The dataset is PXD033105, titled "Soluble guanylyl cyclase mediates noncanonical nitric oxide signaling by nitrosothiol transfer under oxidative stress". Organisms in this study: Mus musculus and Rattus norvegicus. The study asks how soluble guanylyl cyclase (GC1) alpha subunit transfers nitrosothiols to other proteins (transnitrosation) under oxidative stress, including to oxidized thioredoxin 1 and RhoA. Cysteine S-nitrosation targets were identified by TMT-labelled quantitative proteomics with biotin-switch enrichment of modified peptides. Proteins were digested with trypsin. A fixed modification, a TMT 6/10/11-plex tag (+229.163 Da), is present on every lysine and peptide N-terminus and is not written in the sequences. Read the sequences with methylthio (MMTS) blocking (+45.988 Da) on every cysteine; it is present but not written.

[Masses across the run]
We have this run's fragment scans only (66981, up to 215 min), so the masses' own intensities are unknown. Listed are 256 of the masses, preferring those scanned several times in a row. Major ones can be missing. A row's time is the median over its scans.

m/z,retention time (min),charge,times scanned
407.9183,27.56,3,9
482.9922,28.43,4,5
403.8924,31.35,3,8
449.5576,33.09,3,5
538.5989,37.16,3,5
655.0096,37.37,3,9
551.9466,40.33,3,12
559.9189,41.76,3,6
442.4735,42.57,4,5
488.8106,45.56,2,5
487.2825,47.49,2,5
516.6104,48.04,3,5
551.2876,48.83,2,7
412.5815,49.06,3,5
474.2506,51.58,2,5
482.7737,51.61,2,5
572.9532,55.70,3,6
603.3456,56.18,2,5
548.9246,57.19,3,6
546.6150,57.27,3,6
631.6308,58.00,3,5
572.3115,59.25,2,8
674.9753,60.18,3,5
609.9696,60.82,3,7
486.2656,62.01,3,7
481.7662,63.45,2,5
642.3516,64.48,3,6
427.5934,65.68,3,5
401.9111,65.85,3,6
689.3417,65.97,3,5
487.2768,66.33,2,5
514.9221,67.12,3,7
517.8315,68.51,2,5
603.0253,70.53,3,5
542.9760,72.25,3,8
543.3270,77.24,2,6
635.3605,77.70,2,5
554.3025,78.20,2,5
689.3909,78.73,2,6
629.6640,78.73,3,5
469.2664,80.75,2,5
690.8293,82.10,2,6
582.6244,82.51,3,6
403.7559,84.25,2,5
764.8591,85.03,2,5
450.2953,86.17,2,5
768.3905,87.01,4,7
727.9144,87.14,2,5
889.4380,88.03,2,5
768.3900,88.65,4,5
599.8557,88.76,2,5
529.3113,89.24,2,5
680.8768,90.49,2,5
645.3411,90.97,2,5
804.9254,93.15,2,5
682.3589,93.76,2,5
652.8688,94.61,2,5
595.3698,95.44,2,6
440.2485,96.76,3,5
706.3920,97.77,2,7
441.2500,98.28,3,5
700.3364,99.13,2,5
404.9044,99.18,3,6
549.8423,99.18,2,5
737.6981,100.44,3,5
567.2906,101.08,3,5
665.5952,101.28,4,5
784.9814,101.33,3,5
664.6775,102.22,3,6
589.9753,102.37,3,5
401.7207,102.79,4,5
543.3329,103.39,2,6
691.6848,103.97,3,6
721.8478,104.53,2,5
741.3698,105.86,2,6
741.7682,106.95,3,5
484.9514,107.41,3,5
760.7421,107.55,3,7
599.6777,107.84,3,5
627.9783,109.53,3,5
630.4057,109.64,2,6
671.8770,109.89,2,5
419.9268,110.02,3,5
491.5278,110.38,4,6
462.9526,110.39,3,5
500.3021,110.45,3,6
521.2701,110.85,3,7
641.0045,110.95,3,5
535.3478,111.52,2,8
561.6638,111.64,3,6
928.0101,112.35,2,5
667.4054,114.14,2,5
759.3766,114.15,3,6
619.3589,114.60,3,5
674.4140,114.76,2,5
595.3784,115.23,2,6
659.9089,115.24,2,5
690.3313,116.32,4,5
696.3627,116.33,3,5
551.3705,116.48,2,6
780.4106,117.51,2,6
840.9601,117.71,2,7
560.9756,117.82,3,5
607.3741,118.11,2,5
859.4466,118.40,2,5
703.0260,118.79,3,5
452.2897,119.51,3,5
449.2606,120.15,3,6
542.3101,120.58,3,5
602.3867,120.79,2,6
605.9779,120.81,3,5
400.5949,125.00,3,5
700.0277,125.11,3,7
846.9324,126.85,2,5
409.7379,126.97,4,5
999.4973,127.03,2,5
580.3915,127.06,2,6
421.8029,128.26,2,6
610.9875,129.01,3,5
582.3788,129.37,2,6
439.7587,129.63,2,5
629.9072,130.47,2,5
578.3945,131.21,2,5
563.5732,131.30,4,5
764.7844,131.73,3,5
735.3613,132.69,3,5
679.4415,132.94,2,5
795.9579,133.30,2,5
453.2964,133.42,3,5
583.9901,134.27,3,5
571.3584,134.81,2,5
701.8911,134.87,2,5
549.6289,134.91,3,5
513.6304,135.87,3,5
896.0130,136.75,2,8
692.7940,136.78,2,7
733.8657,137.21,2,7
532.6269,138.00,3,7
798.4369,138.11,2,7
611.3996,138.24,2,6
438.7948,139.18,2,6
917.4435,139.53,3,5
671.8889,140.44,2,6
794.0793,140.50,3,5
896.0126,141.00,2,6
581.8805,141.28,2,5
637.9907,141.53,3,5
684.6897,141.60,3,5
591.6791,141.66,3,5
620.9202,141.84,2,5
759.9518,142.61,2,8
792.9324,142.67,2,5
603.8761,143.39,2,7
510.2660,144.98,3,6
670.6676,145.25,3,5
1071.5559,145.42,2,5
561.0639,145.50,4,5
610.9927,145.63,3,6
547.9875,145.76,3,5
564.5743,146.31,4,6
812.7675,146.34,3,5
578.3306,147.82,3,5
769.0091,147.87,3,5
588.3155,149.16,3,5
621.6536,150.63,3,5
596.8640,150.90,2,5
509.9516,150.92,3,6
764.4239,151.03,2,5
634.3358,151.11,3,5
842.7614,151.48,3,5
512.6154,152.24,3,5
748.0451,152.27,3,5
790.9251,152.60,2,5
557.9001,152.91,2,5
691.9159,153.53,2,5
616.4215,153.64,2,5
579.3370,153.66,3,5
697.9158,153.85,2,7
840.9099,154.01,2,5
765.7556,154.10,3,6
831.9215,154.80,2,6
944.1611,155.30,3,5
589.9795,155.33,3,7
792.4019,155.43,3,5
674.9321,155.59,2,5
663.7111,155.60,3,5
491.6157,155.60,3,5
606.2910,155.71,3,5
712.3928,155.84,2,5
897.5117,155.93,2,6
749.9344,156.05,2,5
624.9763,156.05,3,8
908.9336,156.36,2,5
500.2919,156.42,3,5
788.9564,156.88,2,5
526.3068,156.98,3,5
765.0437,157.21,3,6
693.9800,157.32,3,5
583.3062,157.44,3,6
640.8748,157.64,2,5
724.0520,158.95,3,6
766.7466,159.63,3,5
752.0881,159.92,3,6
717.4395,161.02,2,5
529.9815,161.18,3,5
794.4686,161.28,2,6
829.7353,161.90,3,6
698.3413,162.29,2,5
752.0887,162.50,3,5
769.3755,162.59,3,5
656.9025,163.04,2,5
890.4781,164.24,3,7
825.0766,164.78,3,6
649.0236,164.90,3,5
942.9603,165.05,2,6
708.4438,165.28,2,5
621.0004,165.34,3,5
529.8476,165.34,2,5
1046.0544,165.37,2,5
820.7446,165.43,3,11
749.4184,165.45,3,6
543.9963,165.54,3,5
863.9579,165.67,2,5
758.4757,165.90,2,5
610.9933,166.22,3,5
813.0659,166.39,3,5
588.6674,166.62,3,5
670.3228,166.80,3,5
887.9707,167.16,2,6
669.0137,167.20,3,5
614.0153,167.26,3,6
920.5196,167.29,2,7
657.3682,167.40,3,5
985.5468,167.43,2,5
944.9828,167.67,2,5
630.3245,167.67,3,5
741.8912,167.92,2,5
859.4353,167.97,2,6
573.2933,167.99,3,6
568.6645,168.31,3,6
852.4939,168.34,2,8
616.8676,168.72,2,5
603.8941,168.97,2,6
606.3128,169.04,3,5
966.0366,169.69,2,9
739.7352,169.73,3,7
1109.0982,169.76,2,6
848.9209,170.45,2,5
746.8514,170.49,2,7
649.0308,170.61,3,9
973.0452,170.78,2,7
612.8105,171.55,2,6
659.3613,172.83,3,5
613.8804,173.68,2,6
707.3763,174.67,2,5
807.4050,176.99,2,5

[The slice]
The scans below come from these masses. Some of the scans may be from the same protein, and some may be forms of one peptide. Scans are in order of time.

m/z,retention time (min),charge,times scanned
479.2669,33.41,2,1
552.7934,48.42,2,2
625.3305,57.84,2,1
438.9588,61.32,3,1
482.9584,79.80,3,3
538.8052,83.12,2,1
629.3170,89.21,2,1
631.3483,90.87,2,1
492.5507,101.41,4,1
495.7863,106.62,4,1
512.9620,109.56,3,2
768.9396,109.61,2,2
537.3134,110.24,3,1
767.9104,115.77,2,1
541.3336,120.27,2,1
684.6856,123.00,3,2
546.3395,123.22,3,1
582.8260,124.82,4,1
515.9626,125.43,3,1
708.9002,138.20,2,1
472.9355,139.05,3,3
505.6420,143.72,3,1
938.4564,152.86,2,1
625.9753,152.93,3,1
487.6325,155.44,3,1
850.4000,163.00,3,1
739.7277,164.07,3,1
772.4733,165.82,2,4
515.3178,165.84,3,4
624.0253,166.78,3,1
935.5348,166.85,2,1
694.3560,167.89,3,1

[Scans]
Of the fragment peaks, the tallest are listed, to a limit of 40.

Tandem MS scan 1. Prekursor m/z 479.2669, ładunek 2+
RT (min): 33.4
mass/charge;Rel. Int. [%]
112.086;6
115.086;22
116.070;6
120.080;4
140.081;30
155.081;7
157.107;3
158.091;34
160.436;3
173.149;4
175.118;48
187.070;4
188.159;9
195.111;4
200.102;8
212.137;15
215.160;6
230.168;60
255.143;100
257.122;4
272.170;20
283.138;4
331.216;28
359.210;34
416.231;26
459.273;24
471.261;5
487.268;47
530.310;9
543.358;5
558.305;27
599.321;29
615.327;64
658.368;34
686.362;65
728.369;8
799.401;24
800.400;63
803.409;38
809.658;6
ID: EGAAGAPR
Estimated probability: 0.99
From: Adaptin ear-binding coat-associated protein 2 (Necap2, Q6P756, Rattus norvegicus)
Ions assigned:
  112.09 imm(R-NH3)
  157.11 y1-H2O
  158.09 y1-NH3
  175.12 y1
  200.10 internal GAA
  230.17 cleaved tag
  255.14 y2-NH3
  257.12 internal GAAG
  272.17 y2
  331.22 a1
  359.21 b1
  416.23 b2
  459.27 a3
  471.26 y5
  487.27 b3
  530.31 a4
  558.31 b4
  599.32 y7
  615.33 b5
  658.37 a6
  686.36 b6

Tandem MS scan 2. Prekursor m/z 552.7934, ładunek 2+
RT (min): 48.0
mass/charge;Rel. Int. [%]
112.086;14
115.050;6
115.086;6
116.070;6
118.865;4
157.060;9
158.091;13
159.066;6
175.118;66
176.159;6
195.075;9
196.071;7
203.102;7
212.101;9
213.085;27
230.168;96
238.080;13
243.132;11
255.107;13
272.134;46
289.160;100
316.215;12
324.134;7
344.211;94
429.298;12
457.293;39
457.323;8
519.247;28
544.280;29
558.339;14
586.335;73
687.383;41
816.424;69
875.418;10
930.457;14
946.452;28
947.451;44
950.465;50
ID: NLETENR
Estimated probability: 0.99
From: Keratin, type I cytoskeletal 18 (Krt18, Q5BJY9, Rattus norvegicus) (or a close relative)
Ions assigned:
  112.09 imm(R-NH3)
  158.09 y1-NH3
  175.12 y1
  230.17 cleaved tag
  243.13 internal LE
  272.13 y2-NH3
  289.16 y2
  316.22 a1
  344.21 b1
  429.30 a2
  457.29 b2
  519.25 y4
  544.28 p-NH3++
  558.34 a3
  586.34 b3
  687.38 b4
  816.42 b5

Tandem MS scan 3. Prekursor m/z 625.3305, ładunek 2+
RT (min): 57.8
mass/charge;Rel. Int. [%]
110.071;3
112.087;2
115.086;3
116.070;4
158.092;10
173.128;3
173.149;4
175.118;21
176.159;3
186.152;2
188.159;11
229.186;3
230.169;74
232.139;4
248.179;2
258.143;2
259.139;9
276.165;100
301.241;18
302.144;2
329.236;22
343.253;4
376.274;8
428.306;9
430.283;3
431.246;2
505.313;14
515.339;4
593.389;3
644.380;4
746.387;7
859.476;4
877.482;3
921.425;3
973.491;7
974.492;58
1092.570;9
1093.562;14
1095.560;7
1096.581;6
ID: VVSETNDTR
Estimated probability: 0.99
From: Keratin, type I cytoskeletal 18 (Krt18, Q5BJY9, Rattus norvegicus) (or a close relative)
Ions assigned:
  112.09 imm(R-NH3)
  158.09 y1-NH3
  175.12 y1
  230.17 cleaved tag
  259.14 y2-NH3
  276.17 y2
  301.24 a1
  329.24 b1
  428.31 b2
  515.34 b3
  644.38 b4
  859.48 b6
  921.43 y8
  974.49 b7

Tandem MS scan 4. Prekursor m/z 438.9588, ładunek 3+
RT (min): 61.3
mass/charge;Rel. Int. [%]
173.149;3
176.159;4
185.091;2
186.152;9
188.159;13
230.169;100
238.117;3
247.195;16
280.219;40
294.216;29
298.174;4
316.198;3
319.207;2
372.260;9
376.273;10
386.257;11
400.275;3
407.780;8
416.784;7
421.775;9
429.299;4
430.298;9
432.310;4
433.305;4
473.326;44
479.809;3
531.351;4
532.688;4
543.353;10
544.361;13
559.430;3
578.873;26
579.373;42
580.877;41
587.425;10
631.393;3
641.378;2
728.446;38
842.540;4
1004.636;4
ID: unidentified

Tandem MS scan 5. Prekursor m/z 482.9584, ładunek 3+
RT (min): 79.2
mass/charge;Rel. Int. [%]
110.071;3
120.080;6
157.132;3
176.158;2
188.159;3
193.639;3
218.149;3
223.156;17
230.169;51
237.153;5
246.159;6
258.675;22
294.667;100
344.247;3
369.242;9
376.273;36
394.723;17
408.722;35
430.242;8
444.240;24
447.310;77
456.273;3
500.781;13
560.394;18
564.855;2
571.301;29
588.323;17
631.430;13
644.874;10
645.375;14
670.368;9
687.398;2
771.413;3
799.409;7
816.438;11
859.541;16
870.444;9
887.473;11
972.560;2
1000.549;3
ID: RSDVEAIAK
Estimated probability: 0.99
From: Cytochrome b-245 chaperone 1 (Cybc1, Q6AYA6, Rattus norvegicus)
Ions assigned:
  193.64 b1++
  230.17 cleaved tag
  237.15 b2++
  294.67 b3++
  376.27 y1
  408.72 b5++
  444.24 b6++
  447.31 y2
  456.27 b2-NH3
  500.78 b7++
  560.39 y3
  571.30 b3-NH3
  588.32 b3
  631.43 y4
  670.37 b4-NH3
  687.40 b4
  799.41 b5-NH3
  816.44 b5
  859.54 y6
  870.44 b6-NH3
  887.47 b6
  972.56 a7
  1000.55 b7

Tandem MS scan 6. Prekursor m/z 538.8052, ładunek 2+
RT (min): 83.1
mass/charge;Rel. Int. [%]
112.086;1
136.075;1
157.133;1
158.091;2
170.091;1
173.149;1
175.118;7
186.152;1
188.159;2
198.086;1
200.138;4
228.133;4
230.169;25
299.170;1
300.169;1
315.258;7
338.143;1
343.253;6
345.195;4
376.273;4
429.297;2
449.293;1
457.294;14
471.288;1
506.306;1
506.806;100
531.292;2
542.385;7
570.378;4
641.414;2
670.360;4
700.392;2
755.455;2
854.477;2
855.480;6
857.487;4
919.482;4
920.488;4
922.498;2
ID: INIANM[+15.9949]R
Estimated probability: 0.99
From: Adaptin ear-binding coat-associated protein 2 (Necap2, Q6P756, Rattus norvegicus)
Ions assigned:
  112.09 imm(R-NH3)
  158.09 y1-NH3
  175.12 y1
  230.17 cleaved tag
  299.17 internal NIA
  315.26 a1
  343.25 b1
  429.30 a2
  457.29 b2
  506.81 p-CH4SO++
  542.39 a3
  570.38 b3
  641.41 b4
  670.36 y6-CH4SO
  755.46 b5

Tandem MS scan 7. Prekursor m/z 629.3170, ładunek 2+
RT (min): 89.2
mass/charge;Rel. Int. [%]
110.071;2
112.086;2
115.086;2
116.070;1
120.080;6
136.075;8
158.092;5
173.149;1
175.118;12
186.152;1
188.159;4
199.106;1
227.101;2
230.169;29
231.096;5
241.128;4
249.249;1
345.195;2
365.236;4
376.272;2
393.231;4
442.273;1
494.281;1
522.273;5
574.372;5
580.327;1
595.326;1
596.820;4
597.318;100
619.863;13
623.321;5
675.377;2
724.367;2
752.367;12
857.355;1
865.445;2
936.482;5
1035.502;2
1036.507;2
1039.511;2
ID: YETELAM[+15.9949]R
Estimated probability: 0.99
From: Keratin, type I cytoskeletal 18 (Krt18, Q5BJY9, Rattus norvegicus) (or a close relative)
Ions assigned:
  112.09 imm(R-NH3)
  136.08 imm(Y)
  158.09 y1-NH3
  175.12 y1
  230.17 cleaved tag
  365.24 a1
  393.23 b1
  442.27 y4-CH4SO
  494.28 a2
  522.27 b2
  595.33 a3
  597.32 p-CH4SO++
  623.32 b3
  724.37 a4
  752.37 b4
  865.45 b5
  936.48 b6

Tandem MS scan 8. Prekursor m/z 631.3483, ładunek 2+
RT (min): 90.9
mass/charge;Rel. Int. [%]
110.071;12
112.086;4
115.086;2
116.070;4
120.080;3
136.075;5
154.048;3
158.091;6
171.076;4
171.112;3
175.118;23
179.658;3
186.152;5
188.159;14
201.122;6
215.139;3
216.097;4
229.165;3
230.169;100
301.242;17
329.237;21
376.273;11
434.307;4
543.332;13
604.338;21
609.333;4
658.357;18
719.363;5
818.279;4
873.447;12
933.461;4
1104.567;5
ID: VVDDTNITR
Estimated probability: 0.99
From: Keratin, type I cytoskeletal 18 (Krt18, Q5BJY9, Rattus norvegicus) (or a close relative)
Ions assigned:
  112.09 imm(R-NH3)
  158.09 y1-NH3
  175.12 y1
  215.14 internal IT
  216.10 internal TN
  230.17 cleaved tag
  301.24 a1
  329.24 b1
  543.33 b3
  604.34 y5
  658.36 b4
  719.36 y6
  873.45 b6
  933.46 y8

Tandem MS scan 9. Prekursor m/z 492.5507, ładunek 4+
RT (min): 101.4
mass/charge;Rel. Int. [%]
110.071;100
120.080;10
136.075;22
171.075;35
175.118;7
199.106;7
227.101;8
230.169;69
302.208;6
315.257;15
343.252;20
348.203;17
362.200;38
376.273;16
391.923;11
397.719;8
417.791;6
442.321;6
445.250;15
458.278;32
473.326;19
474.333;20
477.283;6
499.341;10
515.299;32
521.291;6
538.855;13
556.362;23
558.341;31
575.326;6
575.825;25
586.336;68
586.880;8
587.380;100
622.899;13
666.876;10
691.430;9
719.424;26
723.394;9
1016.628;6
ID: LDGAHAPELTKK
Estimated probability: 0.99
From: Glutaredoxin-3 (Glrx3, Q9JLZ1, Rattus norvegicus)
Ions assigned:
  110.07 imm(H)
  199.11 internal PE-CO
  227.10 internal PE
  230.17 cleaved tag
  315.26 a1
  343.25 b1
  362.20 b5++
  376.27 y1
  391.92 y6+++
  397.72 b6++
  417.79 y3++
  458.28 b2
  474.33 y4++
  515.30 b3
  538.86 y5++
  558.34 a4
  586.34 b4
  587.38 y6++
  622.90 y7++
  691.43 y8++
  723.39 b5

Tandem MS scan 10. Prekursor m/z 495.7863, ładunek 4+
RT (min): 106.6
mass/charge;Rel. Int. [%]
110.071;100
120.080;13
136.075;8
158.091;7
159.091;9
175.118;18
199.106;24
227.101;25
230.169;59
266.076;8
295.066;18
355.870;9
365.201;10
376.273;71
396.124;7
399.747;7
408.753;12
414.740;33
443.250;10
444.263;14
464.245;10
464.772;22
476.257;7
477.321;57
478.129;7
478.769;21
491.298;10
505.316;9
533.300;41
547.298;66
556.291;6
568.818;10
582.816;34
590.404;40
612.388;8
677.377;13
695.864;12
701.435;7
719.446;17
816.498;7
ID: VDRLDGAHAPELTK
Estimated probability: 0.99
From: Glutaredoxin-3 (Glrx3, Q9JLZ1, Rattus norvegicus)
Ions assigned:
  110.07 imm(H)
  199.11 internal PE-CO
  227.10 internal PE
  230.17 cleaved tag
  365.20 b8+++
  376.27 y1
  399.75 y5-H2O++
  408.75 y5++
  414.74 b5++
  443.25 b6++
  444.26 b2
  464.25 b11+++
  477.32 y2
  478.77 b7++
  547.30 b8++
  582.82 b9++
  590.40 y3
  695.86 b11++
  701.44 y4-H2O
  719.45 y4
  816.50 y5

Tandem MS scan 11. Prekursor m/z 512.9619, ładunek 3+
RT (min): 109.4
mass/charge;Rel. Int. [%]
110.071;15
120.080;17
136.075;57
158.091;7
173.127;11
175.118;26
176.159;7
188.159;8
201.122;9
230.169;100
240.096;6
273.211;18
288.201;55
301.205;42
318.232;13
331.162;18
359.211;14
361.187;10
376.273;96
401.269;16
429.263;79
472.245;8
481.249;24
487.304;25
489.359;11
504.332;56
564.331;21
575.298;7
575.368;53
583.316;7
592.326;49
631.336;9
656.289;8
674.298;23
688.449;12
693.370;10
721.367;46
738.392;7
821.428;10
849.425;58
ID: AQYEQLAQK
Estimated probability: 0.99
From: Keratin, type I cytoskeletal 18 (Krt18, Q5BJY9, Rattus norvegicus) (or a close relative)
Ions assigned:
  136.08 imm(Y)
  230.17 cleaved tag
  273.21 a1
  301.21 b1
  376.27 y1
  401.27 a2
  429.26 b2
  487.30 y2-NH3
  504.33 y2
  564.33 a3
  575.30 b3-NH3
  575.37 y3
  592.33 b3
  688.45 y4
  693.37 a4
  721.37 b4
  821.43 a5
  849.43 b5

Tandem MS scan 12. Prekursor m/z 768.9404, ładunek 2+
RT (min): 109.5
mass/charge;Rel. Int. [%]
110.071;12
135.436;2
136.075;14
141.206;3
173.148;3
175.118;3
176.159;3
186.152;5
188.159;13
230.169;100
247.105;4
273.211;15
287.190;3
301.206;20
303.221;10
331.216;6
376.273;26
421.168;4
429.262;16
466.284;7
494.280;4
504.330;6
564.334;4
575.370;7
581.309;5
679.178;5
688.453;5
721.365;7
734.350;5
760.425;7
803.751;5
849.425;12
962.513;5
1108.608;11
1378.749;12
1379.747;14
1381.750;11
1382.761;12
Same neutral mass as scan 11, at another charge and at about the same time. The peaks in common include that scan's b1, b2, b4, b5, y1, y2, y3 and y4.
ID: AQYEQLAQK
Estimated probability: 0.99
From: Keratin, type I cytoskeletal 18 (Krt18, Q5BJY9, Rattus norvegicus) (or a close relative)
Ions assigned:
  136.08 imm(Y)
  230.17 cleaved tag
  273.21 a1
  301.21 b1
  376.27 y1
  421.17 internal QYE
  429.26 b2
  504.33 y2
  564.33 a3
  575.37 y3
  688.45 y4
  721.37 b4
  760.43 p-NH3++
  849.43 b5
  962.51 b6
  1108.61 y7

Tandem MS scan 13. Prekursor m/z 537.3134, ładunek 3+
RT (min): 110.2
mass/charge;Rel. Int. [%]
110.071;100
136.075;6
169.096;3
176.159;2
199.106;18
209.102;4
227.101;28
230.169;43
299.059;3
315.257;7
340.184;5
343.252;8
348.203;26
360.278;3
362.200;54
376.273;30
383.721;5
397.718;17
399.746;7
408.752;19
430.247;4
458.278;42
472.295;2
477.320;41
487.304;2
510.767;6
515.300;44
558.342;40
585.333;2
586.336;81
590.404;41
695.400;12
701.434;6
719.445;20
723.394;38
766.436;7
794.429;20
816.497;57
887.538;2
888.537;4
Compared with scan 9, this peptide measures about 357.26 Da lighter. Recurring here: that scan's b1, b2, b3, b4, b5, b5++, b6++ and y1. Moved by the same mass, divided by the ion's charge: scan 9's y6++ to 408.75 (y5++ here).
ID: LDGAHAPELTK
Estimated probability: 0.99
From: Glutaredoxin-3 (Glrx3, Q9JLZ1, Rattus norvegicus)
Ions assigned:
  110.07 imm(H)
  169.10 internal AP
  199.11 internal PE-CO
  209.10 internal AH
  227.10 internal PE
  230.17 cleaved tag
  315.26 a1
  340.18 internal PEL
  343.25 b1
  362.20 b5++
  376.27 y1
  397.72 b6++
  399.75 y5-H2O++
  408.75 y5++
  458.28 b2
  477.32 y2
  487.30 a3
  510.77 b8++
  515.30 b3
  558.34 a4
  586.34 b4
  590.40 y3
  695.40 a5
  701.43 y4-H2O
  719.45 y4
  723.39 b5
  766.44 a6
  794.43 b6
  816.50 y5
  887.54 y6

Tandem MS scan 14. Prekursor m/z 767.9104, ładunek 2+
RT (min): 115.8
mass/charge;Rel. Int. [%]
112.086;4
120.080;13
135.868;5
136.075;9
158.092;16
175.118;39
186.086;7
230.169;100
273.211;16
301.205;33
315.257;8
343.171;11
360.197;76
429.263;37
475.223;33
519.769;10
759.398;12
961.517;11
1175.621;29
ID: AQIFANSVDNAR
Estimated probability: 0.99
From: Keratin, type I cytoskeletal 18 (Krt18, Q5BJY9, Rattus norvegicus) (or a close relative)
Ions assigned:
  112.09 imm(R-NH3)
  120.08 imm(F)
  158.09 y1-NH3
  175.12 y1
  186.09 internal AN
  230.17 cleaved tag
  273.21 a1
  301.21 b1
  343.17 y3-NH3
  360.20 y3
  429.26 b2
  475.22 y4
  759.40 p-NH3++
  961.52 b7
  1175.62 b9

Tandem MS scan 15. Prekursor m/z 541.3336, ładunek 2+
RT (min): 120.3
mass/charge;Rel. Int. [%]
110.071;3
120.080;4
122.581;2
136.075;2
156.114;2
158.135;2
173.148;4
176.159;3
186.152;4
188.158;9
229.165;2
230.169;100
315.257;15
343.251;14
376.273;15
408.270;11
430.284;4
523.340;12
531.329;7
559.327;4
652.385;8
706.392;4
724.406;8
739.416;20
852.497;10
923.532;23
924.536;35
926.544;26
ID: unknown

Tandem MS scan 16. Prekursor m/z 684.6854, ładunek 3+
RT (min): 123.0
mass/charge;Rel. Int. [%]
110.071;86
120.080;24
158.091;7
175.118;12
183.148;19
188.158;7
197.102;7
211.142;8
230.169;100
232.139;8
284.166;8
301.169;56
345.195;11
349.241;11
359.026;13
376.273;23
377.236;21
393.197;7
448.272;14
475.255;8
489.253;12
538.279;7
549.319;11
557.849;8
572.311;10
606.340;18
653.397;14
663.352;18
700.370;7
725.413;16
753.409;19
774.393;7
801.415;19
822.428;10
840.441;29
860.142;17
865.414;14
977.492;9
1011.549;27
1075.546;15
ID: FATGFSHPLTQSAVM[+15.9949]GR
Estimated probability: 0.99
From: Cytochrome b-245 chaperone 1 (Cybc1, Q6AYA6, Rattus norvegicus)
Ions assigned:
  110.07 imm(H)
  120.08 imm(F)
  158.09 y1-NH3
  175.12 y1
  183.15 internal PL-CO
  211.14 internal PL
  230.17 cleaved tag
  232.14 y2
  349.24 a1
  377.24 b1
  448.27 b2
  489.25 b7++
  538.28 y10++
  549.32 b3
  572.31 y6-CH4SO
  606.34 b4
  663.35 p-CH4SO+++
  700.37 y7-CH4SO
  725.41 a5
  753.41 b5
  801.42 y8-CH4SO
  822.43 b6-H2O
  840.44 b6
  865.41 y8
  977.49 b7
  1011.55 y10-CH4SO
  1075.55 y10

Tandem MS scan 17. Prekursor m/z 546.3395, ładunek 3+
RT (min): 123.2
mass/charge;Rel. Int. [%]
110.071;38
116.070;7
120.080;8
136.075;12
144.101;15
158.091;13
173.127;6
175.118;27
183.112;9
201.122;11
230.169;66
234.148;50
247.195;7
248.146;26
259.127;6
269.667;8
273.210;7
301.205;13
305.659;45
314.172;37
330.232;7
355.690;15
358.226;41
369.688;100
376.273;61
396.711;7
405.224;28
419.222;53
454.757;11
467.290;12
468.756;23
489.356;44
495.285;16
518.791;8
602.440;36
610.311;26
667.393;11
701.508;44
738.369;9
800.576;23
ID: AGHDQVVVLLK
Estimated probability: 0.99
From: Cytochrome b-245 chaperone 1 (Cybc1, Q6AYA6, Rattus norvegicus)
Ions assigned:
  110.07 imm(H)
  230.17 cleaved tag
  248.15 b3++
  273.21 a1
  301.21 b1
  305.66 b4++
  330.23 a2
  358.23 b2
  369.69 b5++
  376.27 y1
  419.22 b6++
  467.29 a3
  468.76 b7++
  489.36 y2
  495.29 b3
  602.44 y3
  610.31 b4
  701.51 y4
  738.37 b5
  800.58 y5

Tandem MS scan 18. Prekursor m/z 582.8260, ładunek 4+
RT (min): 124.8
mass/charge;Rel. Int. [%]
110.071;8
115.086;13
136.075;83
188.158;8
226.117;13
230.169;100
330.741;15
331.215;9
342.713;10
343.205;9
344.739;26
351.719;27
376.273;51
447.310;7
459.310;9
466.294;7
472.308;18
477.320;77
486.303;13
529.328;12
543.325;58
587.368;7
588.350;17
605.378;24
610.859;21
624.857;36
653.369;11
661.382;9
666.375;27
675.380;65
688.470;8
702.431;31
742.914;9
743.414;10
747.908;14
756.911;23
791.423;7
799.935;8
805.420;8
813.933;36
ID: TKPWNYTYNPQTK
Estimated probability: 0.99
From: Glycogenin-1 (Gyg1, O08730, Rattus norvegicus)
Ions assigned:
  136.08 imm(Y)
  226.12 internal PQ
  230.17 cleaved tag
  331.22 b1
  342.71 y4-H2O++
  343.21 y4-NH3++
  344.74 b2++
  351.72 y4++
  376.27 y1
  459.31 y2-H2O
  477.32 y2
  486.30 b4++
  543.33 b5++
  587.37 y3-H2O
  588.35 y3-NH3
  605.38 y3
  624.86 b6++
  666.38 b7-H2O++
  675.38 b7++
  688.47 b2
  702.43 y4
  747.91 b8-H2O++
  756.91 b8++
  805.42 b9-NH3++
  813.93 b9++

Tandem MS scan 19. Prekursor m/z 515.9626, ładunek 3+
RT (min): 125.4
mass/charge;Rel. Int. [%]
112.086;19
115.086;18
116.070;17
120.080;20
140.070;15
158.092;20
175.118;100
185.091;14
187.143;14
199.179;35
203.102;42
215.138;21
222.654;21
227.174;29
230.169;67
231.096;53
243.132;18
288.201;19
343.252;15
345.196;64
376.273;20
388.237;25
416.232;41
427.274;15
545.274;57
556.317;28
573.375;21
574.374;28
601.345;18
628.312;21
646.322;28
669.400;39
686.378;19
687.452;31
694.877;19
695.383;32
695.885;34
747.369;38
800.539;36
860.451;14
ID: DAETTLLELRR
Estimated probability: 0.99
From: Keratin, type I cytoskeletal 18 (Krt18, Q5BJY9, Rattus norvegicus) (or a close relative)
Ions assigned:
  112.09 imm(R-NH3)
  158.09 y1-NH3
  175.12 y1
  185.09 internal TT-H2O
  187.14 internal TL-CO
  199.18 internal LL-CO
  203.10 internal TT
  215.14 internal TL
  222.65 y3++
  227.17 internal LL
  230.17 cleaved tag
  231.10 internal ET
  243.13 internal LE
  345.20 b1
  388.24 a2
  416.23 b2
  427.27 y3-NH3
  545.27 b3
  556.32 y4-NH3
  601.35 y10++
  628.31 b4-H2O
  646.32 b4
  669.40 y5-NH3
  686.38 b10++
  747.37 b5
  860.45 b6

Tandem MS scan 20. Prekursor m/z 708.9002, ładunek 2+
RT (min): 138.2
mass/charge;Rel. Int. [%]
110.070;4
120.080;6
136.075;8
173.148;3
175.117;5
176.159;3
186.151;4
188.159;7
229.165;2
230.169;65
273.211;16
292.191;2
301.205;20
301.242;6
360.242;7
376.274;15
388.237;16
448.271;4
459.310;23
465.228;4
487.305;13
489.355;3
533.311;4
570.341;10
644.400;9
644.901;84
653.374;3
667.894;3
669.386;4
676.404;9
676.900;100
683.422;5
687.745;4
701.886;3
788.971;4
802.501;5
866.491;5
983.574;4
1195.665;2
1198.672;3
ID: ASVM[+15.9949]LFM[+15.9949]K
Estimated probability: 0.95
From: Glutaredoxin-3 (Glrx3, Q9JLZ1, Rattus norvegicus)
Ions assigned:
  120.08 imm(F)
  230.17 cleaved tag
  273.21 a1
  301.21 b1
  360.24 a2
  376.27 y1
  388.24 b2
  459.31 a3
  487.31 b3
  570.34 b4-CH4SO
  676.90 p-CH4SO++

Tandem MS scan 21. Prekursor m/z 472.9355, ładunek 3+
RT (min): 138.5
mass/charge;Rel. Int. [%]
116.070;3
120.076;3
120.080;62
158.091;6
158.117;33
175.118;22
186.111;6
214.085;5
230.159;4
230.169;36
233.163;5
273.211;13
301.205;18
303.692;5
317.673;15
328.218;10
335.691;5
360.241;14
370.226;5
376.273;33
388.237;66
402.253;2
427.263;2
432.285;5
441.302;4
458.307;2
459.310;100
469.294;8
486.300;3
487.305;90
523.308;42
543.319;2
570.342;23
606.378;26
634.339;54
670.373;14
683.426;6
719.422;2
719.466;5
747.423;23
The same neutral mass as scan 20, in a different charge state and at about the same time. Shared peaks include scan 20's b1, b2, b3 and y1.
ID: ASVM[+15.9949]LFM[+15.9949]K
Estimated probability: 0.99
From: Glutaredoxin-3 (Glrx3, Q9JLZ1, Rattus norvegicus)
Ions assigned:
  120.08 imm(F)
  230.17 cleaved tag
  273.21 a1
  301.21 b1
  303.69 y3-CH4SO++
  335.69 y3++
  360.24 a2
  370.23 b2-H2O
  376.27 y1
  388.24 b2
  459.31 a3
  469.29 b3-H2O
  487.31 b3
  523.31 y2
  570.34 b4-CH4SO
  606.38 y3-CH4SO
  634.34 b4
  670.37 y3
  683.43 b5-CH4SO
  719.42 a5
  719.47 y4-CH4SO
  747.42 b5

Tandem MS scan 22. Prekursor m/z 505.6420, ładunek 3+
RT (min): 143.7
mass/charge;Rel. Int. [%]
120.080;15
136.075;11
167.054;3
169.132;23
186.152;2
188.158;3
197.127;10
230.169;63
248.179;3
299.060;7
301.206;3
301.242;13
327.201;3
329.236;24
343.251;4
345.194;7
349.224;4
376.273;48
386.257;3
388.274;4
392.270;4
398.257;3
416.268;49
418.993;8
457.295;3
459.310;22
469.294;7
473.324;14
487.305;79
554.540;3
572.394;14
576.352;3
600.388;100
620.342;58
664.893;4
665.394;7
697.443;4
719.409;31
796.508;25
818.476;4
ID: VSALPVVDEK
Estimated probability: 0.99
From: 5'-AMP-activated protein kinase subunit gamma-1 (Prkag1, P80385, Rattus norvegicus)
Ions assigned:
  169.13 internal PV-CO
  197.13 internal PV
  230.17 cleaved tag
  301.24 a1
  329.24 b1
  376.27 y1
  388.27 a2
  398.26 b2-H2O
  416.27 b2
  459.31 a3
  469.29 b3-H2O
  487.31 b3
  572.39 a4
  600.39 b4
  620.34 y3
  697.44 b5
  719.41 y4
  796.51 b6
  818.48 y5

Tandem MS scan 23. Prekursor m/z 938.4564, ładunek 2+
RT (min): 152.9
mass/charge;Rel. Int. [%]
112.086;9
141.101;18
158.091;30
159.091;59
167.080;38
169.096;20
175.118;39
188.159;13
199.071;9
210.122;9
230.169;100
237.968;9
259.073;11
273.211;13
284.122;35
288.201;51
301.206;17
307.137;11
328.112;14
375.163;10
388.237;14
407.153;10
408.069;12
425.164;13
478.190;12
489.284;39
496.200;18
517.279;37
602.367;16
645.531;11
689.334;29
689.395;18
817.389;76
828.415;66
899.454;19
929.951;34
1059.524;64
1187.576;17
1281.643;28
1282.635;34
ID: ASEWQLDQPSWSGR
Estimated probability: 0.90
From: Adaptin ear-binding coat-associated protein 2 (Necap2, Q6P756, Rattus norvegicus)
Ions assigned:
  112.09 imm(R-NH3)
  158.09 y1-NH3
  159.09 imm(W)
  175.12 y1
  230.17 cleaved tag
  273.21 a1
  301.21 b1
  388.24 b2
  489.28 a3
  517.28 b3
  689.33 y6
  817.39 y7
  929.95 p-NH3++
  1059.52 b7
  1187.58 b8

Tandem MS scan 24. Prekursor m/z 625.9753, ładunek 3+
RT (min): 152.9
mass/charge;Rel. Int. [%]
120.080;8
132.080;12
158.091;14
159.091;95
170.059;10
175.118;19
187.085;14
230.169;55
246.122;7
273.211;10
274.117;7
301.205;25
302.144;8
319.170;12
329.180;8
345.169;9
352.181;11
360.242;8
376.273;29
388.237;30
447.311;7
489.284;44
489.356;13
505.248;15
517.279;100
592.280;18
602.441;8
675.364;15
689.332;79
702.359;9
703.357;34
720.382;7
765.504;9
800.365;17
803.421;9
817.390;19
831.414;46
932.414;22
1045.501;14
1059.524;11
The same neutral mass as scan 23, in a different charge state and at about the same time. Shared peaks include that scan's b1, b2, b3, b7, y1, y6 and y7.
ID: ASEWQLDQPSWSGR
Estimated probability: 0.99
From: Adaptin ear-binding coat-associated protein 2 (Necap2, Q6P756, Rattus norvegicus)
Ions assigned:
  158.09 y1-NH3
  159.09 imm(W)
  175.12 y1
  230.17 cleaved tag
  246.12 internal SW-CO
  273.21 a1
  274.12 internal SW
  301.21 b1
  302.14 y3-NH3
  319.17 y3
  345.17 y6++
  360.24 a2
  388.24 b2
  489.28 a3
  505.25 y4
  517.28 b3
  592.28 y5
  675.36 a4
  689.33 y6
  703.36 b4
  800.37 y7-NH3
  803.42 a5
  817.39 y7
  831.41 b5
  932.41 y8
  1045.50 y9
  1059.52 b7

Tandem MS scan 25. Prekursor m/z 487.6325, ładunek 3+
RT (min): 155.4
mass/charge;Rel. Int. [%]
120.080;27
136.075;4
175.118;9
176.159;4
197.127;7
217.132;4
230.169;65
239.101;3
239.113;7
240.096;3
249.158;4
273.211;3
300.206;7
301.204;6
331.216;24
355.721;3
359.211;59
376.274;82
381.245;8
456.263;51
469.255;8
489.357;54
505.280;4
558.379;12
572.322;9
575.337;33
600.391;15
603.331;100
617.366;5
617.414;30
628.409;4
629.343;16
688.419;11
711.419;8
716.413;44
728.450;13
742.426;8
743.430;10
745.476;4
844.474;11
ID: EPFLQQLK
Estimated probability: 0.99
From: Eukaryotic translation initiation factor 3 subunit L (Eif3l, Q8QZY1, Mus musculus)
Ions assigned:
  120.08 imm(F)
  230.17 cleaved tag
  331.22 a1
  359.21 b1
  376.27 y1
  456.26 b2
  489.36 y2
  575.34 a3
  600.39 y3-NH3
  603.33 b3
  617.41 y3
  688.42 a4
  716.41 b4
  728.45 y4-NH3
  745.48 y4
  844.47 b5

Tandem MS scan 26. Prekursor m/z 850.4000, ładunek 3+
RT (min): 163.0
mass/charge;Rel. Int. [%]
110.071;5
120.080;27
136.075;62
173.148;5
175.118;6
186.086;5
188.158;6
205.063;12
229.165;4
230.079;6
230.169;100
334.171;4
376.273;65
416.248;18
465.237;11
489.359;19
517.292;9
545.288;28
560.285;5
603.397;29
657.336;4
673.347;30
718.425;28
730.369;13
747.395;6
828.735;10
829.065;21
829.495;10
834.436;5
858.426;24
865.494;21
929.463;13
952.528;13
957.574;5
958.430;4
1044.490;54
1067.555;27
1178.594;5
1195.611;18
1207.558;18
ID: WEQGQADYM[+15.9949]GADSFDNIK
Estimated probability: 0.99
From: Glycogenin-1 (Gyg1, O08730, Rattus norvegicus)
Ions assigned:
  120.08 imm(F)
  136.08 imm(Y)
  186.09 internal QG
  205.06 internal M[+15.9949]G
  230.17 cleaved tag
  376.27 y1
  416.25 b1
  489.36 y2
  517.29 a2
  545.29 b2
  603.40 y3
  673.35 b3
  718.43 y4
  730.37 b4
  829.07 p-CH4SO+++
  858.43 b5
  865.49 y5
  929.46 b6
  952.53 y6
  1044.49 b7
  1067.56 y7
  1178.59 y9-NH3
  1195.61 y9
  1207.56 b8

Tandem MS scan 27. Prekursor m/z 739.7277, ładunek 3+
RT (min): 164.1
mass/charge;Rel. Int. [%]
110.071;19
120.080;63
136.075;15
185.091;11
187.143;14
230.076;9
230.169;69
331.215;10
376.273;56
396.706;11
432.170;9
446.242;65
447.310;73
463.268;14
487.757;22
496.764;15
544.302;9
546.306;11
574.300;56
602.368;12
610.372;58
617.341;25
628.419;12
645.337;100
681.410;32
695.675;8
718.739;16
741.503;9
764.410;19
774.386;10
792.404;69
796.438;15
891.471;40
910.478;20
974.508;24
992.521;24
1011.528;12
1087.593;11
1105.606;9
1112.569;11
ID: TDQAFVTLTTNDAYAK
Estimated probability: 0.99
From: Glycogenin-1 (Gyg1, O08730, Rattus norvegicus)
Ions assigned:
  120.08 imm(F)
  136.08 imm(Y)
  230.08 internal ND
  230.17 cleaved tag
  331.22 b1
  376.27 y1
  432.17 internal TTND
  446.24 b2
  447.31 y2
  546.31 a3
  574.30 b3
  610.37 y3
  617.34 a4
  645.34 b4
  681.41 y4
  764.41 a5
  792.40 b5
  796.44 y5
  891.47 b6
  910.48 y6
  974.51 b7-H2O
  992.52 b7
  1011.53 y7
  1087.59 b8-H2O
  1105.61 b8
  1112.57 y8

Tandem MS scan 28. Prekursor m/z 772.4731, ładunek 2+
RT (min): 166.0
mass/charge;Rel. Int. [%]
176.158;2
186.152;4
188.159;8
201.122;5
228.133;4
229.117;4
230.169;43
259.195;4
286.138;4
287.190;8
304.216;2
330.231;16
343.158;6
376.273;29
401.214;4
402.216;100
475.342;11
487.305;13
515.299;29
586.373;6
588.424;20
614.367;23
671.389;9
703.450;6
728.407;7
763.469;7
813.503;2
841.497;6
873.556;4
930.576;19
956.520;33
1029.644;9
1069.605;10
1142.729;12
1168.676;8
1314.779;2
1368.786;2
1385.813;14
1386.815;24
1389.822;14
ID: GDLVGGLDIVK
Estimated probability: 0.99
From: Glutaredoxin-3 (Glrx3, Q9JLZ1, Rattus norvegicus)
Ions assigned:
  201.12 internal DL-CO
  228.13 internal GGL
  229.12 internal DL
  230.17 cleaved tag
  259.20 a1
  286.14 internal GLD
  287.19 b1
  343.16 internal GGLD
  376.27 y1
  402.22 b2
  475.34 y2
  487.31 a3
  515.30 b3
  586.37 a4
  588.42 y3
  614.37 b4
  671.39 b5
  703.45 y4
  728.41 b6
  763.47 p-H2O++
  813.50 a7
  841.50 b7
  873.56 y6
  930.58 y7
  956.52 b8
  1029.64 y8
  1069.61 b9
  1142.73 y9
  1168.68 b10

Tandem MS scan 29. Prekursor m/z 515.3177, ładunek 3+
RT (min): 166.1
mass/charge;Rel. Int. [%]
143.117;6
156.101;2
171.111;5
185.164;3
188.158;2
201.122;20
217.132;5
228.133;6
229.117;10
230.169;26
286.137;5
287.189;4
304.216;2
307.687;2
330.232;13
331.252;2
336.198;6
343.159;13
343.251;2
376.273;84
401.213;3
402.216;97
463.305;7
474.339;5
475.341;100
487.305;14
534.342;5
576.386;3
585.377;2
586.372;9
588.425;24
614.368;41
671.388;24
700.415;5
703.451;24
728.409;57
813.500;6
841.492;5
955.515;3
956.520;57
The same neutral mass as scan 28, at another charge and at about the same time. The peaks in common include that scan's b5, b6, b7, b8, y1, y2, y3 and y4.
ID: GDLVGGLDIVK
Estimated probability: 0.99
From: Glutaredoxin-3 (Glrx3, Q9JLZ1, Rattus norvegicus)
Ions assigned:
  143.12 internal GL-CO
  171.11 internal GL
  201.12 internal DL-CO
  228.13 internal GGL
  229.12 internal DL
  230.17 cleaved tag
  286.14 internal GLD
  287.19 b1
  343.16 internal GGLD
  376.27 y1
  402.22 b2
  475.34 y2
  487.31 a3
  586.37 a4
  588.43 y3
  614.37 b4
  671.39 b5
  700.42 a6
  703.45 y4
  728.41 b6
  813.50 a7
  841.49 b7
  956.52 b8

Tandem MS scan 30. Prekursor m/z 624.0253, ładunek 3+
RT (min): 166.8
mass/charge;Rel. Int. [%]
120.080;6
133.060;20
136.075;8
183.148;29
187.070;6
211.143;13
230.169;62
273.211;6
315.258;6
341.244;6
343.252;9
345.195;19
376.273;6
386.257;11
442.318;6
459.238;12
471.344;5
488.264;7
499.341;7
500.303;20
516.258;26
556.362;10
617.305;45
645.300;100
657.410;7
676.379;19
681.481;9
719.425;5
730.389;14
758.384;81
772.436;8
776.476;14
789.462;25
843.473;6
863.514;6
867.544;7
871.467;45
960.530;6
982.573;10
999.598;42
ID: DNGELLPILKGEN
Estimated probability: 0.99
From: Glutaredoxin-3 (Glrx3, Q9JLZ1, Rattus norvegicus)
Ions assigned:
  133.06 y1
  183.15 internal LP-CO
  187.07 internal GE
  211.14 internal LP
  230.17 cleaved tag
  345.20 b1
  459.24 b2
  471.34 internal LK
  488.26 a3
  500.30 y7++
  516.26 b3
  617.31 a4
  645.30 b4
  657.41 internal LKGE
  676.38 y4
  681.48 internal PILK
  730.39 a5
  758.38 b5
  772.44 y5-NH3
  776.48 b10++
  789.46 y5
  843.47 a6
  867.54 internal PILKGE
  871.47 b6
  982.57 y7-NH3
  999.60 y7

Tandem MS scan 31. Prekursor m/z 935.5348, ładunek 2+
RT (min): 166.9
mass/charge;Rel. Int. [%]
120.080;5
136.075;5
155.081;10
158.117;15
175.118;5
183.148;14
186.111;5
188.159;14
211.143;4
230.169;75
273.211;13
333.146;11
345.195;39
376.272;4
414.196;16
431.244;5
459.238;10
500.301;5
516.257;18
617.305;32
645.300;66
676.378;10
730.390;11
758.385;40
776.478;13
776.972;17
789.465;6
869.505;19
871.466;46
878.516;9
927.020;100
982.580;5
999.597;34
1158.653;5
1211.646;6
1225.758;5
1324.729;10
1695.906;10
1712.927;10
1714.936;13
Same neutral mass as scan 30, in a different charge state and at about the same time. Recurring here: that scan's b4, b5, b6, b10++, y4, y5, y7 and y7++.
ID: DNGELLPILKGEN
Estimated probability: 0.99
From: Glutaredoxin-3 (Glrx3, Q9JLZ1, Rattus norvegicus)
Ions assigned:
  183.15 internal LP-CO
  211.14 internal LP
  230.17 cleaved tag
  345.20 b1
  414.20 internal NGEL
  431.24 a2
  459.24 b2
  500.30 y7++
  516.26 b3
  617.31 a4
  645.30 b4
  676.38 y4
  730.39 a5
  758.39 b5
  776.48 b10++
  789.47 y5
  869.51 b12++
  871.47 b6
  927.02 p-NH3++
  982.58 y7-NH3
  999.60 y7
  1225.76 y9

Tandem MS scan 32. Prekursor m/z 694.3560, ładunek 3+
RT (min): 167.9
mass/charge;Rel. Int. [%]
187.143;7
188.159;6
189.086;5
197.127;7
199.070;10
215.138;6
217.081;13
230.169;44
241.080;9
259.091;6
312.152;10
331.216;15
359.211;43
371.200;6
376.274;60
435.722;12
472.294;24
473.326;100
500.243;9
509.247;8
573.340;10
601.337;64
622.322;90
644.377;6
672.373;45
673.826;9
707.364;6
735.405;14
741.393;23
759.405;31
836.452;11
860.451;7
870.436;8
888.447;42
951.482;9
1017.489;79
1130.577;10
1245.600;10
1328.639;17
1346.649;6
ID: ELEASEELDTICPK
Estimated probability: 0.99
From: Glutaredoxin-3 (Glrx3, Q9JLZ1, Rattus norvegicus)
Ions assigned:
  187.14 internal TI-CO
  189.09 internal SE-CO
  197.13 internal TI-H2O
  199.07 internal SE-H2O
  215.14 internal TI
  217.08 internal SE
  230.17 cleaved tag
  241.08 internal EE-H2O
  259.09 internal EE
  331.22 a1
  359.21 b1
  376.27 y1
  472.29 b2
  473.33 y2
  573.34 a3
  601.34 b3
  622.32 y3
  644.38 a4
  672.37 b4
  735.41 y4
  741.39 b5-H2O
  759.41 b5
  836.45 y5
  860.45 a6
  870.44 b6-H2O
  888.45 b6
  951.48 y6
  1017.49 b7
  1130.58 b8
  1245.60 b9
  1328.64 b10-H2O
  1346.65 b10

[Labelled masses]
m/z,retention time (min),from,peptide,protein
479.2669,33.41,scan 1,EGAAGAPR,Necap2
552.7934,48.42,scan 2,NLETENR,Krt18 (or a close relative)
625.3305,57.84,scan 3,VVSETNDTR,Krt18 (or a close relative)
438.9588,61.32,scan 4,not assigned,-
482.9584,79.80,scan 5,RSDVEAIAK,Cybc1
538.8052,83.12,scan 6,INIANM[+15.9949]R,Necap2
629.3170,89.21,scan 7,YETELAM[+15.9949]R,Krt18 (or a close relative)
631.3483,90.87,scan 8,VVDDTNITR,Krt18 (or a close relative)
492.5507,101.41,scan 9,LDGAHAPELTKK,Glrx3
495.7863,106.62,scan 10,VDRLDGAHAPELTK,Glrx3
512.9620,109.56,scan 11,AQYEQLAQK,Krt18 (or a close relative)
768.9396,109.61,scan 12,AQYEQLAQK,Krt18 (or a close relative)
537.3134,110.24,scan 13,LDGAHAPELTK,Glrx3
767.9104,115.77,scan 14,AQIFANSVDNAR,Krt18 (or a close relative)
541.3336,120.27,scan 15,not assigned,-
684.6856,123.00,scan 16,FATGFSHPLTQSAVM[+15.9949]GR,Cybc1
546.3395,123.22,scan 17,AGHDQVVVLLK,Cybc1
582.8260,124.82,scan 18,TKPWNYTYNPQTK,Gyg1
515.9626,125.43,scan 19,DAETTLLELRR,Krt18 (or a close relative)
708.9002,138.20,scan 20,ASVM[+15.9949]LFM[+15.9949]K,Glrx3
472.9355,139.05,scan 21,ASVM[+15.9949]LFM[+15.9949]K,Glrx3
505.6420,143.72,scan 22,VSALPVVDEK,Prkag1
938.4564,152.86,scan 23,ASEWQLDQPSWSGR,Necap2
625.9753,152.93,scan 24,ASEWQLDQPSWSGR,Necap2
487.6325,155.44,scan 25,EPFLQQLK,Eif3l
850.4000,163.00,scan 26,WEQGQADYM[+15.9949]GADSFDNIK,Gyg1
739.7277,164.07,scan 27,TDQAFVTLTTNDAYAK,Gyg1
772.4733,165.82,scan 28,GDLVGGLDIVK,Glrx3
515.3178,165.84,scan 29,GDLVGGLDIVK,Glrx3
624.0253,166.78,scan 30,DNGELLPILKGEN,Glrx3
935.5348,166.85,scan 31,DNGELLPILKGEN,Glrx3
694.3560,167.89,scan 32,ELEASEELDTICPK,Glrx3

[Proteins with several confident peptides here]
- Scans 1, 6, 23 and 24: 3 peptides of Adaptin ear-binding coat-associated protein 2 (Necap2, Q6P756, Rattus norvegicus). These scans cover residues 32-45, 160-166 and 169-176 of its 263 residues.
- Scans 2, 3, 7, 8, 11, 12, 14 and 19: 7 peptides of Keratin, type I cytoskeletal 18 (Krt18, Q5BJY9, Rattus norvegicus). These scans cover residues 92-98, 131-142, 161-168, 181-189, 247-255, 284-294 and 411-419 of its 423 residues.
- Scans 5, 16 and 17: 3 peptides of Cytochrome b-245 chaperone 1 (Cybc1, Q6AYA6, Rattus norvegicus). These scans cover residues 95-105 and 130-155 of its 187 residues.
- Scans 9, 10, 13, 20, 21, 28, 29, 30, 31 and 32: 7 peptides of Glutaredoxin-3 (Glrx3, Q9JLZ1, Rattus norvegicus). These scans cover residues 99-113, 220-233, 248-255, 311-321 and 325-337 of its 337 residues.
- Scans 18, 26 and 27: 3 peptides of Glycogenin-1 (Gyg1, O08730, Rattus norvegicus). These scans cover residues 2-17, 217-229 and 308-325 of its 333 residues.